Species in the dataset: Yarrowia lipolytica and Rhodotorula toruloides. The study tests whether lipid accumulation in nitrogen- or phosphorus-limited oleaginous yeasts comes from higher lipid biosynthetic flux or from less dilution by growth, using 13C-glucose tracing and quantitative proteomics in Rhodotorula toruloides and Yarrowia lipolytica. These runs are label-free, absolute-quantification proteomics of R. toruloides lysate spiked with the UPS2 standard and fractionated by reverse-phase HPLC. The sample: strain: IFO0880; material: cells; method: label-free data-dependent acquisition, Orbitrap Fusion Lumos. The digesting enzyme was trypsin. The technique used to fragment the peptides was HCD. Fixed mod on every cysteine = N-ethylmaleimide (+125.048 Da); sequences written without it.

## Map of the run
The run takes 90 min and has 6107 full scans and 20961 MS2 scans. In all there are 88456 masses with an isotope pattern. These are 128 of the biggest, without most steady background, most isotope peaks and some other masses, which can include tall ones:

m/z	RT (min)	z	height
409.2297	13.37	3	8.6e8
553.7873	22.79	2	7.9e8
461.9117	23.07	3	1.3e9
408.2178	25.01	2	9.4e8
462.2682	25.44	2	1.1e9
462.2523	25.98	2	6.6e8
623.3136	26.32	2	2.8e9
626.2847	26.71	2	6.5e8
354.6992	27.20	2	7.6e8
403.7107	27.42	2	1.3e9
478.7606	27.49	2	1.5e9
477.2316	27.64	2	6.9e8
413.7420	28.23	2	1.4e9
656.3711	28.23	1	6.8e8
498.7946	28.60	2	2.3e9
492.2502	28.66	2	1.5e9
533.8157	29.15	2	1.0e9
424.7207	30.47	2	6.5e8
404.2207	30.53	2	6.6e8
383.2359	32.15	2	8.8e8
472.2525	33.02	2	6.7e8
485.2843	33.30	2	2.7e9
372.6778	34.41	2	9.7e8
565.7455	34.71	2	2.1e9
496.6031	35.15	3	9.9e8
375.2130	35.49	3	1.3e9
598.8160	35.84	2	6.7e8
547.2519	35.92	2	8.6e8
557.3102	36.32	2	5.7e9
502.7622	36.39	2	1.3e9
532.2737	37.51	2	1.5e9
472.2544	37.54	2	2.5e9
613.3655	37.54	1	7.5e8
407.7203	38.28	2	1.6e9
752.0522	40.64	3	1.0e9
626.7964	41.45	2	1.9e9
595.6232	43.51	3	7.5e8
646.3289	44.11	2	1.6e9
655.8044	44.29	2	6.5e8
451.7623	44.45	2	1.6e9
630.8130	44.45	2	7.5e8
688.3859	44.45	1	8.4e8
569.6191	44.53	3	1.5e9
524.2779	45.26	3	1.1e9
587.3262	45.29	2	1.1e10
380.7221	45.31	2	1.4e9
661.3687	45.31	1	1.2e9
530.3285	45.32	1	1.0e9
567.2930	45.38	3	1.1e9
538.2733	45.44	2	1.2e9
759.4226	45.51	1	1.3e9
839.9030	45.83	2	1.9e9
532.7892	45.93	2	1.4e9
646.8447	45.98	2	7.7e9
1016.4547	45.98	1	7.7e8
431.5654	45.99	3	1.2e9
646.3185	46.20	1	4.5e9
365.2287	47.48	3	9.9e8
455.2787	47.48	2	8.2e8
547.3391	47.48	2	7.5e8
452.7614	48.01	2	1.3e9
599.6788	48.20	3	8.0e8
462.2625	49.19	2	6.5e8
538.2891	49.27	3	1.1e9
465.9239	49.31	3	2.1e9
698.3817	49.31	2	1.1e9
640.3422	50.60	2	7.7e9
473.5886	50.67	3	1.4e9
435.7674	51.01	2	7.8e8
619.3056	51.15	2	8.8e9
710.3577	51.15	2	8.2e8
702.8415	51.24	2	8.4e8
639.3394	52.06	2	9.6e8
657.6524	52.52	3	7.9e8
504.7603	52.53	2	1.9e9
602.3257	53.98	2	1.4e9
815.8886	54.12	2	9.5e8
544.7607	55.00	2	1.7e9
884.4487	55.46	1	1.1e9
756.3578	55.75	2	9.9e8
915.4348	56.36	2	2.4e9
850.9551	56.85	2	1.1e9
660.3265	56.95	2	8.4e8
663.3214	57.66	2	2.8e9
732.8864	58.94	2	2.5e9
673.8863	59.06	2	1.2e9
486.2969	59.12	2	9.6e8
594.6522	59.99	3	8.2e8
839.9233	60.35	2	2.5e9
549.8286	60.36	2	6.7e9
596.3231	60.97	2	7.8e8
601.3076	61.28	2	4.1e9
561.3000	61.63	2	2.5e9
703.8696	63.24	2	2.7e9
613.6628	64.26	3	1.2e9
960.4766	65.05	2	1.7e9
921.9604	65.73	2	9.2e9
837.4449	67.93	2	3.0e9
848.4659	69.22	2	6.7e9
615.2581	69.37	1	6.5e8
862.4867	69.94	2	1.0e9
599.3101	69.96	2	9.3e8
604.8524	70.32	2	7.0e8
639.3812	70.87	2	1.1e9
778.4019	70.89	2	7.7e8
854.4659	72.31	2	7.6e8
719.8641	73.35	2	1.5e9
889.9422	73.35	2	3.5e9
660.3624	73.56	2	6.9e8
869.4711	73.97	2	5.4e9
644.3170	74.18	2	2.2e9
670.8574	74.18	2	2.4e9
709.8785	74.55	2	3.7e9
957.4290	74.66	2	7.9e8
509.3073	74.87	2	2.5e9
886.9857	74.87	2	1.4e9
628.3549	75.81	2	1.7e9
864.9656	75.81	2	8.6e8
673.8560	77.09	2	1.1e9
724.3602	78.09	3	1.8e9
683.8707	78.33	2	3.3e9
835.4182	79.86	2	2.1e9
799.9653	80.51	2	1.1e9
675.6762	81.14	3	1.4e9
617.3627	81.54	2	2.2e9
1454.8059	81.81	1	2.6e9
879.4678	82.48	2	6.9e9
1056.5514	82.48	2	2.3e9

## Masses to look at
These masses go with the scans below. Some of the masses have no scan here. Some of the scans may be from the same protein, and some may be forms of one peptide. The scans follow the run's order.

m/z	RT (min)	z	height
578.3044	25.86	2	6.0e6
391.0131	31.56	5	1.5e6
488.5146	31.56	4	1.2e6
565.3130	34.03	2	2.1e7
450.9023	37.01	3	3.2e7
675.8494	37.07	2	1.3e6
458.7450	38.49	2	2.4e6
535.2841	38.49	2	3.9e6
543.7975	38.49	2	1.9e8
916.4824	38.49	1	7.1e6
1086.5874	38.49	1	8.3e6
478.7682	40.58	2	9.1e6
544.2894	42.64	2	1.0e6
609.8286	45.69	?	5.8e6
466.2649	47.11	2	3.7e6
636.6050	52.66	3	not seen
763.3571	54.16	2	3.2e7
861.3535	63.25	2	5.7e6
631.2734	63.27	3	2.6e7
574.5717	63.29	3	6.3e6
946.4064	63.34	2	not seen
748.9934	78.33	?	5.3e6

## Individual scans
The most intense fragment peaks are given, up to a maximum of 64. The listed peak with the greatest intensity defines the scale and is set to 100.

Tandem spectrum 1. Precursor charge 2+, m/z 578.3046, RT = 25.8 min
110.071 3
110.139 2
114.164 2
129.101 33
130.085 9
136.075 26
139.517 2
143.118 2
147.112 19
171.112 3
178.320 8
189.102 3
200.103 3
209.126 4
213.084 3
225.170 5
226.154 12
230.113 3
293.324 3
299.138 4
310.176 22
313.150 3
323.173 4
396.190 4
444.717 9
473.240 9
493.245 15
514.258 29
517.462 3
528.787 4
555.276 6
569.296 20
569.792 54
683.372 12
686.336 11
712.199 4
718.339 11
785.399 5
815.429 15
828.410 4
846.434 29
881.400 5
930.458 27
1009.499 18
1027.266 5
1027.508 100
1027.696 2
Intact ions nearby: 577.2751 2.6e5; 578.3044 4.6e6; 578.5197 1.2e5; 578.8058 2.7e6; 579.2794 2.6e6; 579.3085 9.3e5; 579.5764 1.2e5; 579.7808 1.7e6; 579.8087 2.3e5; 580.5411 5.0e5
Fragment matches:
1027.51 y8
569.79 prec-NH3++
129.10 y1-H2O
514.26 y8++
846.43 b7
930.46 y7
136.08 Imm-Y
310.18 y2
569.30 prec-H2O++
147.11 y1
1009.50 b8
815.43 y6
683.37 b6
226.15 b2
718.34 internal PDTQLY
130.09 y1-NH3
473.24 y3
555.28 internal PDTQL
209.13 b2-NH3
323.17 b3-H2O
230.11 internal TQ
Interpretation: KPDTQLYYK
Confidence: confident
From: TLC domain-domain containing protein (AAT19DRAFT_15168, A0A2T0A6F5)

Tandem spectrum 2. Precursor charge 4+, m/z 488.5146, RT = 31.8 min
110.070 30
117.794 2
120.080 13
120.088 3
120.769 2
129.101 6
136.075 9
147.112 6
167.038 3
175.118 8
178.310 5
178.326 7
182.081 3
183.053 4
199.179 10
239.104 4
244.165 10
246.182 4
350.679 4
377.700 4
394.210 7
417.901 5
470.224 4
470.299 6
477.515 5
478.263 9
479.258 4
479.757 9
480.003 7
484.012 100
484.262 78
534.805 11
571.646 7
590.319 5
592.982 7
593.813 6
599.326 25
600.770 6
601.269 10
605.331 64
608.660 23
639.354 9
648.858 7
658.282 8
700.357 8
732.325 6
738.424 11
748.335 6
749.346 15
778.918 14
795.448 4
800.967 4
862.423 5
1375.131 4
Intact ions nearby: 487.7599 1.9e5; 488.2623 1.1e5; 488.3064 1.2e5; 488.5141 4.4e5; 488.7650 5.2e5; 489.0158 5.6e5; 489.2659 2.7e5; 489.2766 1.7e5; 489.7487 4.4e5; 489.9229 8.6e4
Fragment matches:
484.01 prec-H2O++++
484.26 prec-NH3++++
605.33 y14+++
110.07 Imm-H
599.33 y9++
778.92 y12++
534.81 y8++
136.08 Imm-Y
478.26 y7++
700.36 y5
175.12 y1
571.65 y13+++
592.98 b14+++
648.86 y10++
590.32 y9-H2O++
417.90 b10+++
350.68 y5++
377.70 b6++
Interpretation: HTRPYVEIVRPHYQR
Confidence: confident
From: Transcription factor hoxa13 (AAT19DRAFT_8668, A0A2T0AHZ7)

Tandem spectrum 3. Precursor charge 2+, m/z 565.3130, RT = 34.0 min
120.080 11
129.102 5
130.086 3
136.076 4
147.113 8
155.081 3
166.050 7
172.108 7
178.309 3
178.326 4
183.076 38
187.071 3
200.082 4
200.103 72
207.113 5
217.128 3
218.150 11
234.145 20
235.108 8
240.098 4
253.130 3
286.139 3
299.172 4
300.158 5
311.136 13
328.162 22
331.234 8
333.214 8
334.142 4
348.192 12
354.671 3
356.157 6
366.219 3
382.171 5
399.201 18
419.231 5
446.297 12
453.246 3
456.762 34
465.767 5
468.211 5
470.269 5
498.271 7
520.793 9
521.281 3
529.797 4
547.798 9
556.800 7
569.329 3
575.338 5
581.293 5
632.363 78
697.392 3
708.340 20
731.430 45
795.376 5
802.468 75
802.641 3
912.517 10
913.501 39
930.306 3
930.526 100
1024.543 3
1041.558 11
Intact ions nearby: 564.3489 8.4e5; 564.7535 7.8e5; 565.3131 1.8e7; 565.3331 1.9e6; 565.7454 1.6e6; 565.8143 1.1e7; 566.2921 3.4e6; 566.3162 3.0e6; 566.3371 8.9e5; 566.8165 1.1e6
Fragment matches:
930.53 y9
632.36 y6
802.47 y8
200.10 b2
731.43 y7
913.50 y9-NH3
183.08 b2-NH3
456.76 y9-H2O++
328.16 b3
234.15 y2
399.20 b4
311.14 b3-NH3
446.30 y4
1041.56 y10-NH3
912.52 y9-H2O
520.79 y10-H2O++
333.21 y3
147.11 y1
498.27 b5
172.11 a2
556.80 prec-NH3++
382.17 b4-NH3
129.10 y1-H2O
300.16 internal GEL
465.77 y9++
575.34 y5
299.17 internal QAV
529.80 y10++
521.28 y10-NH3++
366.22 y7++
130.09 y1-NH3
187.07 internal GE
286.14 internal VGE
Interpretation: AQQAVGELVSK
Confidence: confident
From: Transcription factor hoxa13 (AAT19DRAFT_8668, A0A2T0AHZ7)

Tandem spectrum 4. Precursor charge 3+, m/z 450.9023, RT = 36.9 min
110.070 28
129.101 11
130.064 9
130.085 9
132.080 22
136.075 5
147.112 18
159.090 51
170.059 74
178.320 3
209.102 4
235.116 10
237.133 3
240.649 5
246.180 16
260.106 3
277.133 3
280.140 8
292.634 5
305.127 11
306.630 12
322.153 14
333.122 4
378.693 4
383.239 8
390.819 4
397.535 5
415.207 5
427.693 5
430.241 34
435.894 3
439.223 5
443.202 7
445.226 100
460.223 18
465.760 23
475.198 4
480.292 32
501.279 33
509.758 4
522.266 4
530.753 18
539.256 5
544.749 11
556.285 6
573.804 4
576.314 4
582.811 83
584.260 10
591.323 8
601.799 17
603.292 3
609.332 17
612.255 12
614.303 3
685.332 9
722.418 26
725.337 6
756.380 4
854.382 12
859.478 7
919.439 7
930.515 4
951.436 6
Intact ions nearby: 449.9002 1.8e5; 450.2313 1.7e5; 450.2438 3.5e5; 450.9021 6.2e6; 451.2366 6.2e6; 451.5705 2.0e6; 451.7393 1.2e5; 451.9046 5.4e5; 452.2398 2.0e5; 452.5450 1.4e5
Fragment matches:
445.23 prec-NH3+++
582.81 y10++
159.09 Imm-W
430.24 y7++
501.28 y9++
480.29 y4
110.07 Imm-H
722.42 y6
465.76 y8++
147.11 y1
609.33 y5
246.18 y2
322.15 a2
129.10 y1-H2O
130.09 y1-NH3
591.32 y5-H2O
383.24 y3
280.14 internal AAH
443.20 internal YAAH
859.48 y7
136.08 Imm-Y
240.65 y4++
209.10 internal AH
573.80 y10-H2O++
930.52 y8
237.13 internal HV
Interpretation: WYAAHIEPHVK
Confidence: confident
From: Transcription factor hoxa13 (AAT19DRAFT_8668, A0A2T0AHZ7)

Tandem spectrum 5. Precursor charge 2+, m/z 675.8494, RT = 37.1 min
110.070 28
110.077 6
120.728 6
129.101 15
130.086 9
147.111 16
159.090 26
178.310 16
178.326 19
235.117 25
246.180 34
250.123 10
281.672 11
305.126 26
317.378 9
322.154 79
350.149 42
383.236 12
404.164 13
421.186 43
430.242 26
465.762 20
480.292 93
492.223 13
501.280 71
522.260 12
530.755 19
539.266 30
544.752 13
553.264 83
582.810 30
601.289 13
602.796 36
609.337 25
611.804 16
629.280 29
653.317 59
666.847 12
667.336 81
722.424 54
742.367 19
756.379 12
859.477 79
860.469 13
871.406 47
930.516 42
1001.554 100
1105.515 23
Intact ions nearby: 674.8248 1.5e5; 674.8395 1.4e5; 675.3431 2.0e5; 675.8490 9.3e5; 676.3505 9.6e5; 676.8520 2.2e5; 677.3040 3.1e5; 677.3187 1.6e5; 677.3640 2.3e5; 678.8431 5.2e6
Same neutral mass as scan 4, at another charge and at about the same time. Shared peaks include that scan's y5, y6, y7, y7++, y8, y8++, y9++ and y10++.
Fragment matches:
1001.55 y9
480.29 y4
553.26 b9++
667.34 prec-NH3++
322.15 a2
859.48 y7
501.28 y9++
722.42 y6
871.41 b7
421.19 b3
930.52 y8
350.15 b2
602.80 b10++
246.18 y2
582.81 y10++
629.28 b5
110.07 Imm-H
430.24 y7++
159.09 Imm-W
235.12 internal PH
609.34 y5
1105.52 b9
465.76 y8++
742.37 b6
147.11 y1
129.10 y1-H2O
492.22 b4
601.29 a5
383.24 y3
666.85 prec-H2O++
130.09 y1-NH3
Interpretation: WYAAHIEPHVK
Confidence: confident
From: Transcription factor hoxa13 (AAT19DRAFT_8668, A0A2T0AHZ7)

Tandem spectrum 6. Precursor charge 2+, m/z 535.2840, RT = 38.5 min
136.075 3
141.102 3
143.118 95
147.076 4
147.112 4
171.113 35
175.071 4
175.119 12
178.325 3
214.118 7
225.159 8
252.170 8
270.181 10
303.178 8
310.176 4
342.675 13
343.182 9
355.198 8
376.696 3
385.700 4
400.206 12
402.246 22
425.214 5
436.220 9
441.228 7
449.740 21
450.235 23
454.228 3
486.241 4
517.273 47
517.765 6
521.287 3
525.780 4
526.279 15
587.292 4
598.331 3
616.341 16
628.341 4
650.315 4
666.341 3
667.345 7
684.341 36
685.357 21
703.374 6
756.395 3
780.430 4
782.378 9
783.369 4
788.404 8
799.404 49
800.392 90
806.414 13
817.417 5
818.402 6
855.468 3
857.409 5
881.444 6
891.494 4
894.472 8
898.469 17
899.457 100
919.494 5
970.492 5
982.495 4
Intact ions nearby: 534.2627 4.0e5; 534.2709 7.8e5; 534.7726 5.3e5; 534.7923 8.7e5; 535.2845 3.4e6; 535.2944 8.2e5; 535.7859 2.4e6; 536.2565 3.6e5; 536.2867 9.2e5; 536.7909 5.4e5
Fragment matches:
899.46 y8
143.12 a2
800.39 y7
517.27 y4
171.11 b2
450.24 y8++
402.25 y3
685.36 y6-H2O
616.34 y5
526.28 prec-H2O++
175.12 y1
270.18 b3
782.38 y7-H2O
436.22 b5-H2O
343.18 y6-H2O++
303.18 y2
252.17 b3-H2O
441.23 y8-H2O++
703.37 y6
881.44 y8-H2O
783.37 y7-NH3
310.18 internal IVN[Ammonia-loss]
650.32 b7-H2O
454.23 b5
598.33 y5-H2O
Interpretation: GIVN[Ammonia-loss]SVDVQR
Confidence: likely
From: Putative subunit of the heterotrimeric G protein (AAT19DRAFT_16141, A0A2T0A5V4), if the peptide is right

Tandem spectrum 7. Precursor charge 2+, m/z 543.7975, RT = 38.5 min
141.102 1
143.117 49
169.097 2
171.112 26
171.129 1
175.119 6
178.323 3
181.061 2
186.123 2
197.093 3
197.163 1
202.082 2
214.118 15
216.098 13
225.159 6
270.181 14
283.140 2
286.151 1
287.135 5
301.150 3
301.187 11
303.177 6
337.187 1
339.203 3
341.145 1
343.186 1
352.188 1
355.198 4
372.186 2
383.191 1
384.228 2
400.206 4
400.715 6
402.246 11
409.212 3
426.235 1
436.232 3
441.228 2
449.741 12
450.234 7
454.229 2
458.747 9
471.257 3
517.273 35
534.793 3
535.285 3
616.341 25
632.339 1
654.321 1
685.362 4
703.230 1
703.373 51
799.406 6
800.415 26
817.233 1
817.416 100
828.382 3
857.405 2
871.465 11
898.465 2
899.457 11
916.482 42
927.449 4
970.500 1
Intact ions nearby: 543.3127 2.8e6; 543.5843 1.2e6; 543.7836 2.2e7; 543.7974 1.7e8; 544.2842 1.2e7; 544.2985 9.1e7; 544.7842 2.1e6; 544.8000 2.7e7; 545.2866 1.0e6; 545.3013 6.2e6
Fragment matches:
817.42 y7
703.37 y6
143.12 a2
916.48 y8
517.27 y4
171.11 b2
616.34 y5
214.12 internal VN
270.18 b3
449.74 y8-H2O++
899.46 y8-NH3
402.25 y3
458.75 y8++
450.23 y8-NH3++
303.18 y2
175.12 y1
799.41 y7-H2O
400.21 y7-H2O++
471.26 b5
534.79 prec-H2O++
301.15 internal VNS
409.21 y7++
535.29 prec-NH3++
186.12 internal VN-CO
202.08 internal NS
283.14 internal VNS-H2O
384.23 b4
454.23 b5-NH3
286.15 y2-NH3
352.19 y6++
343.19 y6-H2O++
Interpretation: GIVNSVDVQR
Confidence: confident
From: Putative subunit of the heterotrimeric G protein (AAT19DRAFT_16141, A0A2T0A5V4)

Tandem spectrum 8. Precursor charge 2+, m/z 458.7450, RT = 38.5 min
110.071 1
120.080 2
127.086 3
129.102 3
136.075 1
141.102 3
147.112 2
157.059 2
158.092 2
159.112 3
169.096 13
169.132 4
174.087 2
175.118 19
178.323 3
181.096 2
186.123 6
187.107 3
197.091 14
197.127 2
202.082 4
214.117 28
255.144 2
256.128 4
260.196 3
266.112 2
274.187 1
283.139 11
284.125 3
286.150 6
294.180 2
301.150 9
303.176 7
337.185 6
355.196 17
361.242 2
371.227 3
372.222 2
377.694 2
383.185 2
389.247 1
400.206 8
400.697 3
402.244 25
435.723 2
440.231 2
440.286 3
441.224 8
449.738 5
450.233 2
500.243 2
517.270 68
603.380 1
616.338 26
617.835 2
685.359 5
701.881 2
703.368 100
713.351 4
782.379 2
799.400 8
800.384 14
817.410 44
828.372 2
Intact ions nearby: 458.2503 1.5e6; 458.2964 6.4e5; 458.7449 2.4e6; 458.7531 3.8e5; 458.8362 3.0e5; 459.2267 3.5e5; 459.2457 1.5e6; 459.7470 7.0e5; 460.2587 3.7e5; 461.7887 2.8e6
Compared with scan 7, the neutral mass is about 170.11 Da lighter. The two peak together, so the shorter may have broken off the longer in the ion source. The peaks in common include scan 7's y1, y2, y3, y4, y5, y6 and y7. Shifted by that mass: that scan's b4 to 214.12 (b2 here), b5 to 301.15 (b3 here).
Fragment matches:
703.37 y6
517.27 y4
817.41 y7
214.12 b2
616.34 y5
402.24 y3
175.12 y1
800.38 y7-NH3
197.09 b2-NH3
169.10 internal SV-H2O
283.14 b3-H2O
301.15 b3
799.40 y7-H2O
400.21 y7-H2O++
303.18 y2
286.15 y2-NH3
186.12 a2
685.36 y6-H2O
449.74 prec-H2O++
202.08 internal NS
187.11 internal SV
159.11 internal SV-CO
284.13 b3-NH3
400.70 y7-NH3++
450.23 prec-NH3++
500.24 y4-NH3
174.09 internal NS-CO
158.09 y1-NH3
Interpretation: VNSVDVQR
Confidence: confident
From: Putative subunit of the heterotrimeric G protein (AAT19DRAFT_16141, A0A2T0A5V4)

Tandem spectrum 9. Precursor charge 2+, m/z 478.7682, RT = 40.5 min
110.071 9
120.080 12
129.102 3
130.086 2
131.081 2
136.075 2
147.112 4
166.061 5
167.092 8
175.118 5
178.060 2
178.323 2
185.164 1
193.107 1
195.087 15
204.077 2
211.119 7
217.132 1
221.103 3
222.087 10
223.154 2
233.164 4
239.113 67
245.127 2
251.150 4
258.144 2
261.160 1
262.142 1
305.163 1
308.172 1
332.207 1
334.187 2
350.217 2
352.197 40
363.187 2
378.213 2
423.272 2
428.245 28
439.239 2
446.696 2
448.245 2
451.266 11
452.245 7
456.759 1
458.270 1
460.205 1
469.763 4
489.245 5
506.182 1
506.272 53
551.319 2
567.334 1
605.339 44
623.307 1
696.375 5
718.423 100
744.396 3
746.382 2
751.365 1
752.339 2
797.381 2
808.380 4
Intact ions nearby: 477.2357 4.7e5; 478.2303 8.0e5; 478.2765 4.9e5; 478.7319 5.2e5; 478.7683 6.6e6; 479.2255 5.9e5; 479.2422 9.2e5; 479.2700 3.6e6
Fragment matches:
718.42 y6
239.11 b2
506.27 y4
605.34 y5
352.20 b3
428.25 y7++
120.08 Imm-F
451.27 b4
110.07 Imm-H
211.12 a2
489.25 y4-NH3
175.12 y1
469.76 prec-H2O++
251.15 internal HL
221.10 b2-H2O
423.27 a4
223.15 internal HL-CO
334.19 b3-H2O
245.13 y2-NH3
350.22 internal HLV
217.13 b4-H2O++
Interpretation: THLVPFSR
Confidence: probable
From: Transcription factor hoxa13 (AAT19DRAFT_8668, A0A2T0AHZ7)

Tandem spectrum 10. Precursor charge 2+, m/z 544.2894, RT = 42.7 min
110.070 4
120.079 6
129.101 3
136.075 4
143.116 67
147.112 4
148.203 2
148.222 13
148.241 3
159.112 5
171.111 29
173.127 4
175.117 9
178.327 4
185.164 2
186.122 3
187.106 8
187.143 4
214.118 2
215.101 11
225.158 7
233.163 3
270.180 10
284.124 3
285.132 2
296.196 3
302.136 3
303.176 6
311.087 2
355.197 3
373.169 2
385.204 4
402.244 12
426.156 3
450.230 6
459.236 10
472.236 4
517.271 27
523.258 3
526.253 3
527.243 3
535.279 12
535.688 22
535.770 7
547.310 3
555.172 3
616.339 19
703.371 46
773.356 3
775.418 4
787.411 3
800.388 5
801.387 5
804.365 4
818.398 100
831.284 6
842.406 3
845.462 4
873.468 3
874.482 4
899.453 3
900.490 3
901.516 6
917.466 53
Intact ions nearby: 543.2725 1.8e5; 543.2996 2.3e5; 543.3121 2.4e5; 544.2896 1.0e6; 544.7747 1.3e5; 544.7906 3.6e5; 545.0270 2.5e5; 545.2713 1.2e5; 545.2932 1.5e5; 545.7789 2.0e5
Compared with scan 7, this peptide measures about 0.98 Da heavier. The peaks in common include scan 7's b2, b3, y1, y2, y3, y4, y5 and y6. Shifted by that mass, divided by the ion's charge: that scan's b4 to 385.20, b5 to 472.24, y7 to 818.40, y8 to 917.47, y8++ to 459.24.
Fragment matches:
818.40 y7
143.12 a2
917.47 y8
703.37 y6
171.11 b2
517.27 y4
616.34 y5
402.24 y3
535.28 prec-H2O++
215.10 internal VN[Deamidated]
270.18 b3
459.24 y8++
175.12 y1
187.11 internal SV
535.77 prec-NH3++
303.18 y2
450.23 y8-H2O++
159.11 internal SV-CO
800.39 y7-H2O
385.20 b4
472.24 b5
899.45 y8-H2O
302.14 internal VN[Deamidated]S
284.12 internal VN[Deamidated]S-H2O
Interpretation: GIVN[Deamidated]SVDVQR
Confidence: confident
From: Putative subunit of the heterotrimeric G protein (AAT19DRAFT_16141, A0A2T0A5V4)

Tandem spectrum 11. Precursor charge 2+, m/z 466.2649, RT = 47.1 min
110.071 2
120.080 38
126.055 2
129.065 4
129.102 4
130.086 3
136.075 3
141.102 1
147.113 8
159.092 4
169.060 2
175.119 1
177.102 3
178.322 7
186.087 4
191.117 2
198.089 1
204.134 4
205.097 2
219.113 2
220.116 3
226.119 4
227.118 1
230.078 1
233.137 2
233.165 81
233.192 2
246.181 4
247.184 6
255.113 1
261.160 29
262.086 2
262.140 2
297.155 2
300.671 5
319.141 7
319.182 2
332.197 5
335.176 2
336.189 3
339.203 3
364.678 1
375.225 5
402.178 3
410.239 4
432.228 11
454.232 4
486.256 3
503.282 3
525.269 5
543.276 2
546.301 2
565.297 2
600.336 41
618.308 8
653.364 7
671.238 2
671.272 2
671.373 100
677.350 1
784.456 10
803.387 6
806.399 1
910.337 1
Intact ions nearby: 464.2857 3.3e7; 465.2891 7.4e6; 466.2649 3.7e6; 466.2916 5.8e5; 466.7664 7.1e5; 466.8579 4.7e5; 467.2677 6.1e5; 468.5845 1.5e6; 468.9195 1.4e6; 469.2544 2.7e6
Fragment matches:
671.37 y6
233.17 a2
600.34 y5
120.08 Imm-F
261.16 b2
784.46 y7
147.11 y1
653.36 b6-NH3
375.23 y3
300.67 y5++
332.20 b3
129.10 y1-H2O
410.24 internal IAPQ
454.23 internal PQLD
226.12 internal PQ
503.28 y4
486.26 y4-NH3
130.09 y1-NH3
336.19 y6++
339.20 internal PQL
297.16 internal APQ
262.14 y2
Interpretation: FIAPQLDK
Confidence: confident
From: Transcription factor hoxa13 (AAT19DRAFT_8668, A0A2T0AHZ7)

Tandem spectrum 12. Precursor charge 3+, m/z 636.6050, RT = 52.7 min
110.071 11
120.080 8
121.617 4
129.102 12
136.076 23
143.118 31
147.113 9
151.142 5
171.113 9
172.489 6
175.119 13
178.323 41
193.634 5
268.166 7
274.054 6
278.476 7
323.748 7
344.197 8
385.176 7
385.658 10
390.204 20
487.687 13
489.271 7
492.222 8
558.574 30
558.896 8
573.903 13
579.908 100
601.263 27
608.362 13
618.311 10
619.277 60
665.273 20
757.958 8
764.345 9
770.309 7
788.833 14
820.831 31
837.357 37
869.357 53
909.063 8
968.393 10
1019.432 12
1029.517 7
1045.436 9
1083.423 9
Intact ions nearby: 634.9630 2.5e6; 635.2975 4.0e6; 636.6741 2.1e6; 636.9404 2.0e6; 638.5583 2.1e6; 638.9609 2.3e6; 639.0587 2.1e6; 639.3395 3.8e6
Fragment matches:
579.91 y14+++
869.36 y14++
837.36 y14-CH4SO++
820.83 y13++
143.12 a2
136.08 Imm-Y
665.27 y4
788.83 y13-CH4SO++
175.12 y1
1019.43 y8-CH4SO
110.07 Imm-H
968.39 y7
764.35 y5
171.11 b2
1083.42 y8
492.22 internal PGAEH
120.08 Imm-F
268.17 b3
Interpretation: AVPGAEHYDGM[Oxidation]VDCFR
Confidence: probable
From: Mitochondrial carrier (AAT19DRAFT_10635, A0A2S9ZZB0)

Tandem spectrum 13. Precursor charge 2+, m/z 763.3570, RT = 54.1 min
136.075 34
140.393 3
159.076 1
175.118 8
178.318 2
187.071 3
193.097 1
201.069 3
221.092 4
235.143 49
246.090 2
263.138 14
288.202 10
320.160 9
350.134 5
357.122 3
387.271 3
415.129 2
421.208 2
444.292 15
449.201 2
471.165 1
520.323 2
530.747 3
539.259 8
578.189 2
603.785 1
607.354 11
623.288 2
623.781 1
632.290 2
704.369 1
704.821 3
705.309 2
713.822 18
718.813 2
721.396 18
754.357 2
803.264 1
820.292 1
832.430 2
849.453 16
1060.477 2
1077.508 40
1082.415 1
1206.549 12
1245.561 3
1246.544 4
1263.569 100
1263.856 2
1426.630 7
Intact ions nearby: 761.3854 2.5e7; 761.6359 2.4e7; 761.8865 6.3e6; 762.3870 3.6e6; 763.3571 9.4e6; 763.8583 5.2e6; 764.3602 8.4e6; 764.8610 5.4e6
Fragment matches:
1263.57 y10
235.14 a2
1077.51 y8
136.08 Imm-Y
713.82 y11++
721.40 y6
849.45 y7
444.29 y4
263.14 b2
1206.55 y9
607.35 y5
288.20 y2
320.16 b3
175.12 y1
539.26 y8++
1426.63 y11
350.13 internal YGE
221.09 internal YG
1246.54 y10-NH3
387.27 y3
357.12 internal CQ
1245.56 y10-H2O
187.07 internal GE
530.75 y8-NH3++
704.82 y11-H2O++
415.13 internal GEC
449.20 b4
421.21 a4
705.31 y11-NH3++
832.43 y7-NH3
632.29 y10++
1060.48 y8-NH3
754.36 prec-H2O++
578.19 internal YGEC
623.29 y10-H2O++
704.37 y6-NH3
471.17 internal CQN
159.08 internal GE-CO
603.79 y9++
623.78 y10-NH3++
1082.42 b8
193.10 internal YG-CO
Interpretation: VYGECQNYGVLR
Confidence: confident
From: Putative subunit of the heterotrimeric G protein (AAT19DRAFT_16141, A0A2T0A5V4)

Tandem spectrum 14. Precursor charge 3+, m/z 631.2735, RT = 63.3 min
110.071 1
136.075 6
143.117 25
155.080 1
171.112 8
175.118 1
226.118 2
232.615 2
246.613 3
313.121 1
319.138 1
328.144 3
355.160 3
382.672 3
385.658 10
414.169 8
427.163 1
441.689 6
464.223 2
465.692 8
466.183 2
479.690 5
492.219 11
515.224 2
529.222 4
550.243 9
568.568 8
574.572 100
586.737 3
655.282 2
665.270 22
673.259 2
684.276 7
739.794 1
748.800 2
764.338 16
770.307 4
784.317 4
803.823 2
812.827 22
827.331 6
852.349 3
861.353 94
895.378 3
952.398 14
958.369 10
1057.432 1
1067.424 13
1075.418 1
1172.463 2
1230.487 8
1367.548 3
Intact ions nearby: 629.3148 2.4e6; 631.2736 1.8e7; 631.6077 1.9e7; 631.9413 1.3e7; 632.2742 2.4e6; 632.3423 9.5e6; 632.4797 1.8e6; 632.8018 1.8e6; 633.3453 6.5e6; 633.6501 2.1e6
Compared with scan 12, this peptide measures about 15.99 Da lighter. The peaks in common include scan 12's b2, y1, y4 and y5. Shifted by that mass, divided by the ion's charge: scan 12's y7 to 952.40, y8 to 1067.42, y13++ to 812.83, y14++ to 861.35, y14+++ to 574.57.
Fragment matches:
574.57 y14+++
861.35 y14++
143.12 a2
665.27 y4
812.83 y13++
764.34 y5
952.40 y7
1067.42 y8
492.22 internal PGAEH
550.24 y3
1230.49 y9
171.11 b2
684.28 y10++
136.08 Imm-Y
784.32 y12++
1367.55 y10
852.35 y14-H2O++
355.16 internal PGAE
382.67 y5++
895.38 y6
655.28 internal PGAEHY
803.82 y13-H2O++
748.80 y11++
226.12 internal PGA
155.08 internal PG
175.12 y1
739.79 y11-H2O++
110.07 Imm-H
Interpretation: AVPGAEHYDGMVDCFR
Confidence: confident
From: Mitochondrial carrier (AAT19DRAFT_10635, A0A2S9ZZB0)

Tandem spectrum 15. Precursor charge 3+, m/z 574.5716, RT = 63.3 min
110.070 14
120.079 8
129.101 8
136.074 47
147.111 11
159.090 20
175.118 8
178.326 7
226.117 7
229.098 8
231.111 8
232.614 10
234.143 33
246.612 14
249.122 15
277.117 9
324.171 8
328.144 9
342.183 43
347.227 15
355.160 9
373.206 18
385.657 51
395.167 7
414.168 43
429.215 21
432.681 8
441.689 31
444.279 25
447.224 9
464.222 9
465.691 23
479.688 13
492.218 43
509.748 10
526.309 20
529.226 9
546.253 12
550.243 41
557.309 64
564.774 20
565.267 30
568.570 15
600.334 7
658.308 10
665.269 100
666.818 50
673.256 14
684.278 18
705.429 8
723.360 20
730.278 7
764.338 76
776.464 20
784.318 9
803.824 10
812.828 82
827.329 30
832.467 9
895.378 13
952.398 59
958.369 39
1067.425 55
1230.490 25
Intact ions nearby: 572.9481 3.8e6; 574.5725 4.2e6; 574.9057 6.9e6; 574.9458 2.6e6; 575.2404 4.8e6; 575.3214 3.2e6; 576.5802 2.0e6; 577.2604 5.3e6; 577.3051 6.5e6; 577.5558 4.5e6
Relative to scan 14, this peptide measures about 170.11 Da lighter. The two peak together, so the shorter may have broken off the longer in the ion source. Recurring here: that scan's y5, y6, y7, y8, y9, y10++, y12++ and y13++.
Fragment matches:
665.27 y4
812.83 y13++
764.34 y5
952.40 y7
1067.43 y8
385.66 b7++
136.07 Imm-Y
492.22 b5
414.17 b8++
550.24 y3
958.37 b9
827.33 b8
1230.49 y9
684.28 y10++
568.57 prec-H2O+++
246.61 b5++
110.07 Imm-H
895.38 y6
479.69 b9++
803.82 y13-H2O++
784.32 y12++
529.23 b10++
464.22 a5
355.16 b4
328.14 b6++
175.12 y1
120.08 Imm-F
226.12 b3
395.17 internal GAEH
Interpretation: PGAEHYDGMVDCFR
Confidence: confident
From: Mitochondrial carrier (AAT19DRAFT_10635, A0A2S9ZZB0)

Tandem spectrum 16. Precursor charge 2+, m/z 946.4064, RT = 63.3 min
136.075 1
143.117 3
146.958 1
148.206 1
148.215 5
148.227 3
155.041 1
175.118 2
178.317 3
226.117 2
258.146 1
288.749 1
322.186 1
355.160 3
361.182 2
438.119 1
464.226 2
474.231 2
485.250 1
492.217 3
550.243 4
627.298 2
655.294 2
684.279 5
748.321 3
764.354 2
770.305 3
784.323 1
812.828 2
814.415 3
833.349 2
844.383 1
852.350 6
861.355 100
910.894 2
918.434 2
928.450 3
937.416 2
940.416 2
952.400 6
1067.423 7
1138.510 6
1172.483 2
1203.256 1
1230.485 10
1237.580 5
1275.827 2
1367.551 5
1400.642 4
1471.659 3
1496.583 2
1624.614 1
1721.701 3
The same neutral mass as scan 14, at another charge and at about the same time. The peaks in common include that scan's y7, y8, y9, y10, y10++, y12++, y13++ and y14++.
Fragment matches:
861.36 y14++
1230.49 y9
1067.42 y8
952.40 y7
852.35 y14-H2O++
1367.55 y10
684.28 y10++
550.24 y3
492.22 internal PGAEH
1721.70 y14
355.16 internal PGAE
143.12 a2
1496.58 y11
812.83 y13++
175.12 y1
226.12 internal PGA
940.42 b9
910.89 y15++
784.32 y12++
136.08 Imm-Y
322.19 y2
Interpretation: AVPGAEHYDGMVDCFR
Confidence: confident
From: Mitochondrial carrier (AAT19DRAFT_10635, A0A2S9ZZB0)

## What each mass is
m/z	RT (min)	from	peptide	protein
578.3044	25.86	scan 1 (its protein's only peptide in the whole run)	KPDTQLYYK	TLC domain-domain containing protein (A0A2T0A6F5) (rests on one peptide)
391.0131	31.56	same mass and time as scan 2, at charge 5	HTRPYVEIVRPHYQR	Transcription factor hoxa13 (A0A2T0AHZ7)
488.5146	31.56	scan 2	HTRPYVEIVRPHYQR	Transcription factor hoxa13 (A0A2T0AHZ7)
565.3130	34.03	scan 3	AQQAVGELVSK	Transcription factor hoxa13 (A0A2T0AHZ7)
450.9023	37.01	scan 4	WYAAHIEPHVK	Transcription factor hoxa13 (A0A2T0AHZ7)
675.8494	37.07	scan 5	WYAAHIEPHVK	Transcription factor hoxa13 (A0A2T0AHZ7)
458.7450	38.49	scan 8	VNSVDVQR	Putative subunit of the heterotrimeric G protein (A0A2T0A5V4)
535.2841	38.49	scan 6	GIVN[Ammonia-loss]SVDVQR (uncertain)	Putative subunit of the heterotrimeric G protein (A0A2T0A5V4), if the peptide is right
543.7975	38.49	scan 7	GIVNSVDVQR	Putative subunit of the heterotrimeric G protein (A0A2T0A5V4)
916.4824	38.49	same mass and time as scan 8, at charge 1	VNSVDVQR	Putative subunit of the heterotrimeric G protein (A0A2T0A5V4)
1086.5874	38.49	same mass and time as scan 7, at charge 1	GIVNSVDVQR	Putative subunit of the heterotrimeric G protein (A0A2T0A5V4)
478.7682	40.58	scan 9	THLVPFSR	Transcription factor hoxa13 (A0A2T0AHZ7)
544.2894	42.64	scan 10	GIVN[Deamidated]SVDVQR	Putative subunit of the heterotrimeric G protein (A0A2T0A5V4)
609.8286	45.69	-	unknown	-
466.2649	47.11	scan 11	FIAPQLDK	Transcription factor hoxa13 (A0A2T0AHZ7)
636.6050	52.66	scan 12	AVPGAEHYDGM[Oxidation]VDCFR	Mitochondrial carrier (A0A2S9ZZB0)
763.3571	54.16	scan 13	VYGECQNYGVLR	Putative subunit of the heterotrimeric G protein (A0A2T0A5V4)
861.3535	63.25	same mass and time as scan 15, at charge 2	PGAEHYDGMVDCFR	Mitochondrial carrier (A0A2S9ZZB0)
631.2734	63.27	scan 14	AVPGAEHYDGMVDCFR	Mitochondrial carrier (A0A2S9ZZB0)
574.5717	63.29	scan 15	PGAEHYDGMVDCFR	Mitochondrial carrier (A0A2S9ZZB0)
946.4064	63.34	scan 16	AVPGAEHYDGMVDCFR	Mitochondrial carrier (A0A2S9ZZB0)
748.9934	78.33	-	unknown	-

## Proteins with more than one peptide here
- Scans 2, 3, 4, 5, 9 and 11: 5 peptides of Transcription factor hoxa13 (AAT19DRAFT_8668, A0A2T0AHZ7). These scans cover residues 172-186, 250-260, 294-301, 345-352 and 565-575 of its 1104 residues.
- Scans 7, 8, 10 and 13: 3 peptides of Putative subunit of the heterotrimeric G protein (AAT19DRAFT_16141, A0A2T0A5V4). These scans cover residues 116-127 and 172-181 of its 397 residues. Scan 6 may belong here too.
- Scans 12, 14, 15 and 16: 2 peptides of Mitochondrial carrier (AAT19DRAFT_10635, A0A2S9ZZB0). These scans cover residues 46-61 of its 303 residues.